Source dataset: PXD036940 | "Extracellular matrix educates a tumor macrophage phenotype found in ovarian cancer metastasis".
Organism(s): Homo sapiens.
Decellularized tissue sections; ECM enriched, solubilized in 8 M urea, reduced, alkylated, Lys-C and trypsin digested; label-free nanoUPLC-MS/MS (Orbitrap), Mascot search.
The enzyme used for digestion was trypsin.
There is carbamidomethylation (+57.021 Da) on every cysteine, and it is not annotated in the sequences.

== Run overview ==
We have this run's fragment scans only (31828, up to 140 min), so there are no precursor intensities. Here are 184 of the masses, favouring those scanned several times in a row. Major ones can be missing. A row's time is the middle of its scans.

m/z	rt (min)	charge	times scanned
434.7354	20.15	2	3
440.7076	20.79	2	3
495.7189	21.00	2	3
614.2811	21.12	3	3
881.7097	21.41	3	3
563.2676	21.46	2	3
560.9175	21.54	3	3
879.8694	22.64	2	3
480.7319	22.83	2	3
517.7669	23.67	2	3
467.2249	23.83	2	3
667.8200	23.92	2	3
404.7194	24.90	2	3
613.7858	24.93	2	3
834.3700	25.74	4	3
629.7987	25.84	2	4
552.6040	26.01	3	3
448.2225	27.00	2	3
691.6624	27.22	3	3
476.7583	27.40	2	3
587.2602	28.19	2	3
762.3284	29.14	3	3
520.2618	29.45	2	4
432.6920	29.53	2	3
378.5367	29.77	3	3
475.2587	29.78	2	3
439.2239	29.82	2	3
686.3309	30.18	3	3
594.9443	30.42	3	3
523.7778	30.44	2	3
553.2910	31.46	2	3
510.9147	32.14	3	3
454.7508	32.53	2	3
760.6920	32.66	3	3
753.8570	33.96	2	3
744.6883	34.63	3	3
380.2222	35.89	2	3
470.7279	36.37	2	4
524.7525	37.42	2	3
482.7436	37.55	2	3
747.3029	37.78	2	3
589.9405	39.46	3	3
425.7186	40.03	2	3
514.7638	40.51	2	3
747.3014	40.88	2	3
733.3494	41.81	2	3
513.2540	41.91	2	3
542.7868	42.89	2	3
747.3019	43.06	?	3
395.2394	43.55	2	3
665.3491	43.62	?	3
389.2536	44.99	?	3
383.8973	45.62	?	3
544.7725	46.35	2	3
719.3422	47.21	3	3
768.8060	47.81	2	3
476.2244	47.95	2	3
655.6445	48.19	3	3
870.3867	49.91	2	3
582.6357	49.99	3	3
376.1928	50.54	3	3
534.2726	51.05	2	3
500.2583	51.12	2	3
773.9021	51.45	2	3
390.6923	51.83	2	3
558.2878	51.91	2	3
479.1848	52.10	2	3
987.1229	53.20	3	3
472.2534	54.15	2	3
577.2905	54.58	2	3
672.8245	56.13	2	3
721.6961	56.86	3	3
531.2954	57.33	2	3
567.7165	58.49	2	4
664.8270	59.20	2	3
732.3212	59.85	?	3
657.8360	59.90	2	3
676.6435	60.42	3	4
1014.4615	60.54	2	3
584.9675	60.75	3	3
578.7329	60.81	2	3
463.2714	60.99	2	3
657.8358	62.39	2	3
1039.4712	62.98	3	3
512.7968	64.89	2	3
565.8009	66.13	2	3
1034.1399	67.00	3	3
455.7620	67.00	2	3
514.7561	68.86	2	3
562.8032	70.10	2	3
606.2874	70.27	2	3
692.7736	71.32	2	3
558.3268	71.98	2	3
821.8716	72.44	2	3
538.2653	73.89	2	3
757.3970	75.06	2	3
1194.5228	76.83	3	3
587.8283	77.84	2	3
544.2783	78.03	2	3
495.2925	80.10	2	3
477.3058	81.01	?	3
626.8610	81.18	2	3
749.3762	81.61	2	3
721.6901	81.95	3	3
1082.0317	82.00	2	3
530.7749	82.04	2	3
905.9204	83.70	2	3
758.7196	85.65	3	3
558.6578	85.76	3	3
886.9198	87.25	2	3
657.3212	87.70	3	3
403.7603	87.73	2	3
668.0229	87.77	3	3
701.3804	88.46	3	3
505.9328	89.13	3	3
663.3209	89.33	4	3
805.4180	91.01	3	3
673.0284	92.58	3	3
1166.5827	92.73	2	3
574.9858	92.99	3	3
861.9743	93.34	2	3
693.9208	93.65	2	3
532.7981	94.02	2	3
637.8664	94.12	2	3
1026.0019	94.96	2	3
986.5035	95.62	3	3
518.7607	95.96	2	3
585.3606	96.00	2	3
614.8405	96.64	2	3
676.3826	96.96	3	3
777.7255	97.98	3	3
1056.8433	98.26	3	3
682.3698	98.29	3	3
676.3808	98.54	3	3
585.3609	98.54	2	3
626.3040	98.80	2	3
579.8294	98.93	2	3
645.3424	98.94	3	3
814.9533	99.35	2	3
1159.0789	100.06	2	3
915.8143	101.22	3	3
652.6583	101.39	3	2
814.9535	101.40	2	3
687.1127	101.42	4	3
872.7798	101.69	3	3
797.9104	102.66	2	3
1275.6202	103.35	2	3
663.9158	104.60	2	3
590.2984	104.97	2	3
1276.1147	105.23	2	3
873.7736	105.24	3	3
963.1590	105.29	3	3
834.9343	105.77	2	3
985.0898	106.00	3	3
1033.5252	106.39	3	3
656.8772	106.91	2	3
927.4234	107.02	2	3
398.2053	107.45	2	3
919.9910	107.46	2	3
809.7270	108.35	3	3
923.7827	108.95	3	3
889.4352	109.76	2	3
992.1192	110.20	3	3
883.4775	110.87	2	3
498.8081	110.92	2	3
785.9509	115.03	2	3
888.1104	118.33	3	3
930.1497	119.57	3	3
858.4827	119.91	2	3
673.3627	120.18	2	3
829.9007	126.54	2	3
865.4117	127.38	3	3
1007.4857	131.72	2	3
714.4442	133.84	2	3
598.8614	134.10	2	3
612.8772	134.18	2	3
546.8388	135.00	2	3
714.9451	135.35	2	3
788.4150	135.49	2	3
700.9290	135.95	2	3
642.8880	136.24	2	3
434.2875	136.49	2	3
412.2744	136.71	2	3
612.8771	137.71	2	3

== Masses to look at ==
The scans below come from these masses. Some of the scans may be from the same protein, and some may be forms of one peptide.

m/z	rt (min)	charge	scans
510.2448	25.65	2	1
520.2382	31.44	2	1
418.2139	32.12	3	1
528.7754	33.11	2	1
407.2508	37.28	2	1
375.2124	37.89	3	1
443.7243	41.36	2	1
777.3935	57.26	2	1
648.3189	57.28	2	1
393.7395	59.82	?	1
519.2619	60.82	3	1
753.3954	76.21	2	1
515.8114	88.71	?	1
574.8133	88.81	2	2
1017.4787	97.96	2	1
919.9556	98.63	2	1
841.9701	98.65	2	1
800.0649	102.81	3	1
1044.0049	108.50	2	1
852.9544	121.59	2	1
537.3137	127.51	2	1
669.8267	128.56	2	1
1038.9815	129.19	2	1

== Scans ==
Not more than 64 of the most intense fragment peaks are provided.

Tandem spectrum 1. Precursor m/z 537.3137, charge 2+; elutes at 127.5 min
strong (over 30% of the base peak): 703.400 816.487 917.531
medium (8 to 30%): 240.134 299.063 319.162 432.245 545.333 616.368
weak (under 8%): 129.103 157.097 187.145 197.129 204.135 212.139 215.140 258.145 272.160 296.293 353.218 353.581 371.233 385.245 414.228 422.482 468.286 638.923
Peak identities: 204.14 is y2 +GK, 319.16 is y3 +D, 432.25 is y4 +L, 545.33 is y5 +L, 616.37 is y6 +A, 703.40 is y7 +S, 816.49 is y8 +L, 917.53 is y9 +T, 157.10 is b1 +(+43.01)-L, 258.15 is b2 +T, 371.23 is b3 +L, 240.13 is b2-H2O, 353.22 is b3-H2O, 129.10 is a1, 187.15 is int TL-CO, 197.13 is int TL-H2O, 215.14 is int TL, 272.16 is int LSA, 385.25 is int LSAL
Candidate sequences:
- (+43.01)-LTLSALLDGK (favoured)
- (+43.01)-LTLSALIDGK (outside chance)

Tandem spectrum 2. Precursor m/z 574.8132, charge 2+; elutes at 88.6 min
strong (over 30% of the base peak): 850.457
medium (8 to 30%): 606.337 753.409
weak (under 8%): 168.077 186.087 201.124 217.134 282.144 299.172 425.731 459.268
Peak identities: 459.27 is y4, 606.34 is y5 +F, 753.41 is y6 +F, 850.46 is y7 +P, 425.73 is y7^2, 186.09 is b2 +QG, 299.17 is b3 +I, 168.08 is b2-H2O, 282.14 is b3-NH3
Candidate sequences:
- QGIPFFGQVR (secure)

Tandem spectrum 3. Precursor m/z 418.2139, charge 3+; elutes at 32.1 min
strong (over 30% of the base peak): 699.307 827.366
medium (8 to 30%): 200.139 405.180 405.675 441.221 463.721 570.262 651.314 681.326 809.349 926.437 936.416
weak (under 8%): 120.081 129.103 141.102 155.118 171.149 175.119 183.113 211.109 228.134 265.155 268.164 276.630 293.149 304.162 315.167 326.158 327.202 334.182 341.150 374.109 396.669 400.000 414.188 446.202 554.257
Peak identities: 175.12 is y1 +R, 304.16 is y2 +E, 441.22 is y3 +H, 570.26 is y4 +E, 699.31 is y5 +E, 827.37 is y6 +Q, 414.19 is y6^2, 926.44 is y7 +V, 463.72 is y7^2, 228.13 is b2 +NL, 327.20 is b3 +V, 276.63 is y4-H2O^2, 341.15 is y5-H2O^2, 809.35 is y6-H2O, 405.18 is y6-H2O^2, 405.68 is y6-NH3^2, 211.11 is b2-NH3, 200.14 is a2
Candidate sequences:
- NLVVQEEHER (secure)

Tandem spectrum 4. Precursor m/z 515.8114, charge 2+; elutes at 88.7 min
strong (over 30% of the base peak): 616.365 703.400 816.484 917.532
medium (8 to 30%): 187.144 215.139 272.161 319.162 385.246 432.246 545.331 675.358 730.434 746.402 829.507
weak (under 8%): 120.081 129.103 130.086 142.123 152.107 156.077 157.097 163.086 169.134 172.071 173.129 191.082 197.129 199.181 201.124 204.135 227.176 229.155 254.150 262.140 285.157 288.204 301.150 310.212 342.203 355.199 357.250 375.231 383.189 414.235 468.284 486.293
Peak identities: 204.14 is y2 +GK, 319.16 is y3 +D, 432.25 is y4 +L, 545.33 is y5 +L, 616.37 is y6 +A, 703.40 is y7 +S, 816.48 is y8 +L, 917.53 is y9 +T, 215.14 is b2 +LT, 486.29 is b5 +LSA, 129.10 is y1-H2O, 130.09 is y1-NH3, 301.15 is y3-H2O, 414.24 is y4-H2O, 197.13 is b2-H2O, 310.21 is b3-H2O, 468.28 is b5-H2O, 187.14 is a2, 173.13 is int LS-CO, 199.18 is int LL-CO, 201.12 is int LS, 227.18 is int LL, 254.15 is int LSA-H2O, 272.16 is int LSA, 342.20 is int LLD, 385.25 is int LSAL
Candidate sequences:
- LTLSALLDGK (favoured)
- LTLSALIDGK (outside chance)

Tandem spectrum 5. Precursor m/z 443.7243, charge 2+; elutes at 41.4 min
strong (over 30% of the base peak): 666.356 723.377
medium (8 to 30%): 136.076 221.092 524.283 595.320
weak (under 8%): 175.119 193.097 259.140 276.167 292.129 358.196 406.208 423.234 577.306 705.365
Peak identities: 175.12 is y1 +R, 276.17 is y2 +T, 423.23 is y3 +F, 524.28 is y4 +T, 595.32 is y5 +A, 666.36 is y6 +A, 723.38 is y7 +G, 221.09 is b2 +YG, 292.13 is b3 +A, 259.14 is y2-NH3, 406.21 is y3-NH3, 577.31 is y5-H2O, 705.37 is y7-H2O, 193.10 is a2, 136.08 is immonium Y
Candidate sequences:
- YGAATFTR (secure)

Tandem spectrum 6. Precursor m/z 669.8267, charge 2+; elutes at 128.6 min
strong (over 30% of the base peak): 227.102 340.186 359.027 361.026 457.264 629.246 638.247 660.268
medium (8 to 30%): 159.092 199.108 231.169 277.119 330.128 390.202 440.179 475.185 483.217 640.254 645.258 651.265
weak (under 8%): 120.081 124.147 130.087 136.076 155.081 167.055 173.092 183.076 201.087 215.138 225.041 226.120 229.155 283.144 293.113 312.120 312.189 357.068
Peak identities: 231.17 is y2 +LV, 457.26 is y4 +PE, 201.09 is b2 +EA, 330.13 is b3 +E, 640.25 is b5 +YF, 183.08 is b2-H2O, 312.12 is b3-H2O, 475.19 is b4-H2O, 173.09 is a2, 340.19 is int ELP, 390.20 is int FEL, 440.18 is int EYF, 120.08 is immonium F, 136.08 is immonium Y
Candidate sequences:
- EAEYFELPELV (secure)

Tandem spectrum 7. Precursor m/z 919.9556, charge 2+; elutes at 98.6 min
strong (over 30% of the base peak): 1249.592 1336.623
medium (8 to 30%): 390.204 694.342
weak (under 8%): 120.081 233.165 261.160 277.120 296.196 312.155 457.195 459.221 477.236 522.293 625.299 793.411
Peak identities: 522.29 is y4, 694.34 is y6 +GD, 793.41 is y7 +V, 1249.59 is y11, 625.30 is y11^2, 1336.62 is y12 +S, 261.16 is b2 +IF, 390.20 is b3 +E, 233.17 is a2, 277.12 is int FE, 457.20 is int PTEE, 477.24 is int FEIS, 120.08 is immonium F
Candidate sequences:
- IFEISPTEEVGDFEVK (probable)

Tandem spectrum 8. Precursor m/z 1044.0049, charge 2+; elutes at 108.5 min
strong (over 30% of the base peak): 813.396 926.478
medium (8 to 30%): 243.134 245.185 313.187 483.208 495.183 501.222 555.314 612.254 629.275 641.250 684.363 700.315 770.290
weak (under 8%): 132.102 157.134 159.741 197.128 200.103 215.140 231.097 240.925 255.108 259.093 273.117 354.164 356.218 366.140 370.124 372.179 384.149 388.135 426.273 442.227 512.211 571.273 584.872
Peak identities: 132.10 is y1 +I, 245.19 is y2 +L, 313.19 is b3 +IAQ, 426.27 is b4 +L, 555.31 is b5 +E, 684.36 is b6 +E, 813.40 is b7 +E, 926.48 is b8 +L, 356.22 is y3-H2O, 157.13 is a2, 200.10 is int AQ, 215.14 is int LE-CO, 231.10 is int TE, 243.13 is int LE, 259.09 is int EE, 354.16 is int LEE-H2O, 370.12 is int EEE-H2O, 372.18 is int LEE, 388.14 is int EEE, 442.23 is int AQLE, 501.22 is int LEEE
Candidate sequences:
- IAQLEEELEEEQGNTELI (probable)

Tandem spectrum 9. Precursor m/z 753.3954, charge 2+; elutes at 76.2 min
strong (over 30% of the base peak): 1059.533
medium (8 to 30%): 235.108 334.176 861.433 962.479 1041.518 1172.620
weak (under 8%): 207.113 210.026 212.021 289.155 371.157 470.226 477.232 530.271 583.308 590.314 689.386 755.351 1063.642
Peak identities: 477.23 is y5, 590.31 is y6 +I, 689.39 is y7 +V, 861.43 is y9 +GD, 962.48 is y10 +T, 1059.53 is y11 +P, 530.27 is y11^2, 1172.62 is y12 +L, 235.11 is b2 +YA, 334.18 is b3 +V, 1041.52 is y11-H2O, 207.11 is a2, 371.16 is int PTGD, 470.23 is int PTGDV, 583.31 is int PTGDVI
Candidate sequences:
- YAVLPTGDVIGDSAK (secure)

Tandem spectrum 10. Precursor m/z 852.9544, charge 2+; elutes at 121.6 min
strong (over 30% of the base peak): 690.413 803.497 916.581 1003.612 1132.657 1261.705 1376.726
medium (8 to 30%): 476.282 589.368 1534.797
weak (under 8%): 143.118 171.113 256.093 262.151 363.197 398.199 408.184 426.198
Peak identities: 262.15 is y2 +SR, 363.20 is y3 +T, 476.28 is y4 +L, 589.37 is y5 +L, 690.41 is y6 +T, 803.50 is y7 +L, 916.58 is y8 +I, 1003.61 is y9 +S, 1132.66 is y10 +E, 1261.71 is y11 +E, 1376.73 is y12 +D, 1534.80 is y14 +GT, 171.11 is b2 +GL, 426.20 is b5-H2O, 143.12 is a2
Candidate sequences:
- GLGTDEESILTLLTSR (secure)

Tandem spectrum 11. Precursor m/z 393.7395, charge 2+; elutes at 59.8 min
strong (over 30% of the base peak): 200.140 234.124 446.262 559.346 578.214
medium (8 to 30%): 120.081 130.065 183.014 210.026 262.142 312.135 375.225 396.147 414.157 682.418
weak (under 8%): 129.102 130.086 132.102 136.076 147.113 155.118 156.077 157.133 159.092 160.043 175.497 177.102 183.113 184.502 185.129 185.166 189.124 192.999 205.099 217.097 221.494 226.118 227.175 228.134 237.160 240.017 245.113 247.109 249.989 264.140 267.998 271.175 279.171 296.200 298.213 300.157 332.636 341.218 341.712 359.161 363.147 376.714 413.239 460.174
Peak identities: 147.11 is y1 +K, 262.14 is y2 +D, 375.23 is y3 +L, 446.26 is y4 +A, 559.35 is y5 +L, 228.13 is b2 +NL, 341.22 is b3 +L, 129.10 is y1-H2O, 130.09 is y1-NH3, 245.11 is y2-NH3, 200.14 is a2, 157.13 is int LA-CO, 185.13 is int LA, 227.18 is int LL, 298.21 is int LLA, 300.16 is int ALD, 413.24 is int LALD
Candidate sequences:
- NLLALDK (probable)

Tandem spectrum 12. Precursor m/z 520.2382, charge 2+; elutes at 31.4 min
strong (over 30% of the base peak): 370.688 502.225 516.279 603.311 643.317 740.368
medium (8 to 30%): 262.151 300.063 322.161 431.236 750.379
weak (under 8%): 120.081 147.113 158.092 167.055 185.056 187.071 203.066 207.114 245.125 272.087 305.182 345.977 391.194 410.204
Peak identities: 147.11 is y1 +K, 305.18 is y3 +TG, 516.28 is y5 +PN, 603.31 is y6 +S, 750.38 is y7 +F, 203.07 is b2 +DS, 410.20 is y8-H2O^2, 185.06 is b2-H2O, 272.09 is b3-H2O, 120.08 is immonium F
Candidate sequences:
- DSSFSPNTGK (secure)

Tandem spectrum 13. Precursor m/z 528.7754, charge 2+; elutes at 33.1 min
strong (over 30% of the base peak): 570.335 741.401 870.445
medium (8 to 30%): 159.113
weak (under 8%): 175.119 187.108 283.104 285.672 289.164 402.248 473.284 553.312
Peak identities: 175.12 is y1 +R, 289.16 is y2 +N, 402.25 is y3 +L, 473.28 is y4 +A, 570.34 is y5 +P, 285.67 is y5^2, 741.40 is y7 +GN, 870.45 is y8 +E, 187.11 is b2 +SV, 553.31 is y5-NH3, 159.11 is a2
Candidate sequences:
- SVEGNPALNR (secure)

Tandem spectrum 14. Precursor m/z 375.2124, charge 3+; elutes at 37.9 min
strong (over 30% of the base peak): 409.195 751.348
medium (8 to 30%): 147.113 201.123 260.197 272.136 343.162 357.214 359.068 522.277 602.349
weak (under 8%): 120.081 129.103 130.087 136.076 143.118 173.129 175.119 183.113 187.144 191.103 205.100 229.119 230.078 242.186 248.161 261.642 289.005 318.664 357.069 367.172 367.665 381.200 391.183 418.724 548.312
Peak identities: 147.11 is y1 +K, 260.20 is y2 +I, 187.14 is y3^2 +I, 602.35 is y5 +ND, 272.14 is b2 +RD, 409.20 is b3 +H, 205.10 is b3^2, 522.28 is b4 +I, 261.64 is b4^2, 318.66 is b5^2 +N, 751.35 is b6 +D, 129.10 is y1-H2O, 130.09 is y1-NH3, 242.19 is y2-H2O, 391.18 is b3-H2O, 367.17 is b6-H2O^2, 367.67 is b6-NH3^2, 381.20 is a3, 201.12 is int DI-CO, 229.12 is int DI, 230.08 is int ND, 343.16 is int IND
Candidate sequences:
- RDHINDIIK (secure)

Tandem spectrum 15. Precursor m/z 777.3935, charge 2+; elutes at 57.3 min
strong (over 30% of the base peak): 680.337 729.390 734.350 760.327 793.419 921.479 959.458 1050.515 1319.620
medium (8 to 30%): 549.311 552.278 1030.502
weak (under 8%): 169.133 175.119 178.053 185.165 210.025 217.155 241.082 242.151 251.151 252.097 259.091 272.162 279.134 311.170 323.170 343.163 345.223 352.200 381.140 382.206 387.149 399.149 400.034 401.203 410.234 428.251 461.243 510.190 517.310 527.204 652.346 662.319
Peak identities: 217.16 is y2 +VV, 251.15 is b2 +LH, 352.20 is b3 +T, 552.28 is b5 +EA, 680.34 is b6 +Q, 793.42 is b7 +I, 921.48 is b8 +Q, 461.24 is b8^2, 1050.52 is b9 +E, 662.32 is b6-H2O, 1319.62 is b12-H2O, 652.35 is a6, 241.08 is int EE-H2O, 242.15 is int QI, 259.09 is int EE, 387.15 is int QEE
Candidate sequences:
- LHTEAQIQEEGTVV (secure)

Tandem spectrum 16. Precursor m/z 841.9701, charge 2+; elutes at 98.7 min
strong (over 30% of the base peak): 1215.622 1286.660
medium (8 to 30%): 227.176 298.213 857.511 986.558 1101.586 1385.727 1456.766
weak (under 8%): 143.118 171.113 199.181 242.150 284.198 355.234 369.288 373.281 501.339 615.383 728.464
Peak identities: 373.28 is y3 +LLK, 501.34 is y4 +Q, 615.38 is y5 +N, 728.46 is y6 +L, 857.51 is y7 +E, 986.56 is y8 +E, 1101.59 is y9 +D, 1215.62 is y10 +N, 1286.66 is y11 +A, 1385.73 is y12 +V, 1456.77 is y13 +A, 227.18 is b2 +LL, 298.21 is b3 +A, 199.18 is a2, 143.12 is int AV-CO, 171.11 is int AV, 242.15 is int QL, 284.20 is int LAV, 355.23 is int QLL
Candidate sequences:
- LLAVANDEELNQLLK (secure)

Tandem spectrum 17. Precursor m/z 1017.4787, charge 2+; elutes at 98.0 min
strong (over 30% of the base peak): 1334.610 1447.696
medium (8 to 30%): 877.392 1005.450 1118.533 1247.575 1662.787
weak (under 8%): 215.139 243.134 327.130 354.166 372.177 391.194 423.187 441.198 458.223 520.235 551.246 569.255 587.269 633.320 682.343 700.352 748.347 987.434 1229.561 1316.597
Peak identities: 391.19 is y3 +SER, 520.24 is y4 +E, 633.32 is y5 +L, 748.35 is y6 +D, 877.39 is y7 +E, 1005.45 is y8 +Q, 1118.53 is y9 +L, 1247.58 is y10 +E, 1334.61 is y11 +S, 1447.70 is y12 +I, 1662.79 is y14 +SQ, 243.13 is b2 +EL, 372.18 is b3 +E, 587.27 is b5 +SQ, 700.35 is b6 +I, 987.43 is y8-H2O, 1229.56 is y10-H2O, 1316.60 is y11-H2O, 354.17 is b3-H2O, 441.20 is b4-H2O, 569.26 is b5-H2O, 682.34 is b6-H2O, 215.14 is a2, 458.22 is int LESQ
Candidate sequences:
- ELESQISELQEDLESER (secure)

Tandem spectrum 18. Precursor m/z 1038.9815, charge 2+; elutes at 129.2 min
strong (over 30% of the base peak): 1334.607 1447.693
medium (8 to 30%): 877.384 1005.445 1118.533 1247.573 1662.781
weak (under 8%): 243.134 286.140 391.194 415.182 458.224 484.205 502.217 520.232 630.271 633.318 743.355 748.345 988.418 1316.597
Relative to scan 17, the neutral mass is about 43.01 Da heavier. Shared peaks include scan 17's y6, y7, y8, y9, y10, y11, y12 and y14. Shifted by that mass: scan 17's b2 to 286.14, b3 to 415.18, b5 to 630.27, b6 to 743.36.
Peak identities: 391.19 is y3 +SER, 520.23 is y4 +E, 633.32 is y5 +L, 748.35 is y6 +D, 877.38 is y7 +E, 1005.45 is y8 +Q, 1118.53 is y9 +L, 1247.57 is y10 +E, 1334.61 is y11 +S, 1447.69 is y12 +I, 1662.78 is y14 +SQ, 286.14 is b2 +(+43.01)-EL, 415.18 is b3 +E, 502.22 is b4 +S, 630.27 is b5 +Q, 743.36 is b6 +I, 988.42 is y8-NH3, 1316.60 is y11-H2O, 484.21 is b4-H2O, 243.13 is int LE, 458.22 is int LESQ
Candidate sequences:
- (+43.01)-ELESQISELQEDLESER (favoured)

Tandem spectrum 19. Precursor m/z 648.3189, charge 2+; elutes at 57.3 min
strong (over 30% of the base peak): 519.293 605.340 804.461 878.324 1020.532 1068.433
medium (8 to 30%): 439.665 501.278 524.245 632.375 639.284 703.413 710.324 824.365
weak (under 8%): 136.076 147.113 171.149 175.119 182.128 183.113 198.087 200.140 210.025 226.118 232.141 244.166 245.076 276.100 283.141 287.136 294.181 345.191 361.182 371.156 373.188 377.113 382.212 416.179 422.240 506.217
Peak identities: 147.11 is y1 +K, 294.18 is y2 +F, 422.24 is y4 +GA, 519.29 is y5 +P, 632.38 is y6 +L, 703.41 is y7 +A, 804.46 is y8 +T, 1020.53 is y10 +SE, 276.10 is b3 +AGM(+15.99), 226.12 is int PGA, 373.19 is int PGAF
Candidate sequences:
- AGM(+15.99)SETALPGAFK (secure)

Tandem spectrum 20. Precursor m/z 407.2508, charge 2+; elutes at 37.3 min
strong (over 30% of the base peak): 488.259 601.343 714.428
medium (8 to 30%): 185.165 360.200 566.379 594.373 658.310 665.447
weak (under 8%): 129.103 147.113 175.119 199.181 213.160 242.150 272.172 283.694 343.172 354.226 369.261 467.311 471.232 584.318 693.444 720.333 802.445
Peak identities: 175.12 is y1 +R, 360.20 is y3 +AN, 488.26 is y4 +Q, 601.34 is y5 +L, 714.43 is y6 +L, 213.16 is b2 +VL, 343.17 is y3-NH3, 471.23 is y4-NH3, 584.32 is y5-NH3, 185.17 is a2, 242.15 is int LQ
Candidate sequences:
- VLLQANR (secure)

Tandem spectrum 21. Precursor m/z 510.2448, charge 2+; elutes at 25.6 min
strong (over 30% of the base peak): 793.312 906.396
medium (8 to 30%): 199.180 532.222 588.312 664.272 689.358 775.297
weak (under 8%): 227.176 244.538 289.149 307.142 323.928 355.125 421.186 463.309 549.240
Peak identities: 307.14 is y2 +CK, 421.19 is y3 +N, 549.24 is y4 +Q, 664.27 is y5 +D, 793.31 is y6 +E, 906.40 is y7 +L, 227.18 is b2 +IL, 532.22 is y4-NH3, 775.30 is y6-H2O, 199.18 is a2
Candidate sequences:
- ILEDQNCK (secure)

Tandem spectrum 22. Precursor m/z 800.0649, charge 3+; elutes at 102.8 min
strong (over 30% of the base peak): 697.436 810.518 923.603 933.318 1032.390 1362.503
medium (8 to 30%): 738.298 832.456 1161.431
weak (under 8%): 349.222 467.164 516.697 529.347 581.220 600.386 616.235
Peak identities: 529.35 is y5, 600.39 is y6 +A, 697.44 is y7 +P, 349.22 is y7^2, 810.52 is y8 +L, 923.60 is y9 +L, 616.24 is b5, 933.32 is b8 +SDD, 467.16 is b8^2, 1032.39 is b9 +V, 516.70 is b9^2, 1161.43 is b10 +E, 581.22 is b10^2, 1362.50 is b12 +SN, 738.30 is b13^2 +L
Candidate sequences:
- DRDNDSDDVESNLLLPAGIALR (probable)

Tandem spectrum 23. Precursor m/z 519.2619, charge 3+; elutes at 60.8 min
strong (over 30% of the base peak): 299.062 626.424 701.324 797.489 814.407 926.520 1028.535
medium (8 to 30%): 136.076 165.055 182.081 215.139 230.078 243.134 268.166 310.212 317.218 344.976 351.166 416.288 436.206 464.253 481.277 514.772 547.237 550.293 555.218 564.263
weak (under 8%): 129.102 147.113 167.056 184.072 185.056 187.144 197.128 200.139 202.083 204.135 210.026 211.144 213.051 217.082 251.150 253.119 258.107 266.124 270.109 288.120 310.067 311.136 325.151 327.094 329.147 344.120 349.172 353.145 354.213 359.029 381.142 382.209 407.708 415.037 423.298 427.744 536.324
Peak identities: 147.11 is y1 +K, 349.17 is y3 +SD, 436.21 is y4 +S, 564.26 is y5 +Q, 701.32 is y6 +H, 351.17 is y6^2, 814.41 is y7 +L, 407.71 is y7^2, 464.25 is y8^2 +L, 1028.54 is y9 +T, 514.77 is y9^2, 550.29 is y10^2 +A, 230.08 is b2 +ND, 344.12 is b3 +N, 129.10 is y1-H2O, 547.24 is y5-NH3, 213.05 is b2-NH3, 327.09 is b3-NH3, 202.08 is a2
Candidate sequences:
- NDNIATLLHQSSDK (secure)

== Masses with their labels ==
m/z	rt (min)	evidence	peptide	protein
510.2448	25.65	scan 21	ILEDQNCK	MYH9
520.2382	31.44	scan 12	DSSFSPNTGK	VDAC1
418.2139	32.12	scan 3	NLVVQEEHER	IQGAP1
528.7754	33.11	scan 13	SVEGNPALNR	DYNC1I2
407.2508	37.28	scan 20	VLLQANR	ANXA5
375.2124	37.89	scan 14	RDHINDIIK	IQGAP1
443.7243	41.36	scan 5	YGAATFTR	A2M (or a close relative)
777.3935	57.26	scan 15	LHTEAQIQEEGTVV	A2M
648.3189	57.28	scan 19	AGM(+15.99)SETALPGAFK	MYH9
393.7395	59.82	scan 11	NLLALDK	MYOF
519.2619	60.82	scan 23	NDNIATLLHQSSDK	MYH9
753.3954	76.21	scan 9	YAVLPTGDVIGDSAK	A2M
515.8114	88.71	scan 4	LTLSALLDGK (I or L uncertain)	VDAC1 (or a close relative)
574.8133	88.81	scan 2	QGIPFFGQVR	A2M
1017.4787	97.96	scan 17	ELESQISELQEDLESER	MYH9
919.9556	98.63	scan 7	IFEISPTEEVGDFEVK	IQGAP1
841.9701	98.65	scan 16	LLAVANDEELNQLLK	MACROH2A1 (or a close relative)
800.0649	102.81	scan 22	DRDNDSDDVESNLLLPAGIALR	MYOF
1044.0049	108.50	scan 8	IAQLEEELEEEQGNTELI	MYH9
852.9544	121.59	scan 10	GLGTDEESILTLLTSR	ANXA5
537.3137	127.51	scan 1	(+43.01)-LTLSALLDGK (uncertain)	VDAC1 (or a close relative), if the peptide is right
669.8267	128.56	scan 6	EAEYFELPELV	KCTD12
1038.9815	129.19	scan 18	(+43.01)-ELESQISELQEDLESER (uncertain)	MYH9, if the peptide is right

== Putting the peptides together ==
- Scans 2, 5, 9 and 15: 4 peptides of Alpha-2-macroglobulin (A2M, P01023). These scans cover residues 320-333, 361-370, 543-557 and 1264-1271 of its 1474 residues. 1 of the peptides could also come from a close relative.
- Scans 3, 7 and 14: 3 peptides of Ras GTPase-activating-like protein IQGAP1 (IQGAP1, P46940). These scans cover residues 529-538, 833-841 and 1589-1604 of its 1657 residues.
- Scans 4 and 12: 2 peptides of Non-selective voltage-gated ion channel VDAC1 (VDAC1, P21796). These scans cover residues 100-109 and 257-266 of its 283 residues. 1 of the peptides could also come from a close relative. Scan 1 may belong here too.
- Scans 8, 17, 19, 21 and 23: 5 peptides of Myosin-9 (MYH9, P35579). These scans cover residues 593-606, 625-637, 982-989, 1108-1124 and 1731-1748 of its 1960 residues. Scan 18 may belong here too.
- Scans 10 and 20: 2 peptides of Annexin A5 (ANXA5, P08758). These scans cover residues 30-45 and 155-161 of its 320 residues.
- Scans 11 and 22: 2 peptides of Myoferlin (MYOF, Q9NZM1). These scans cover residues 335-356 and 1150-1156 of its 2061 residues.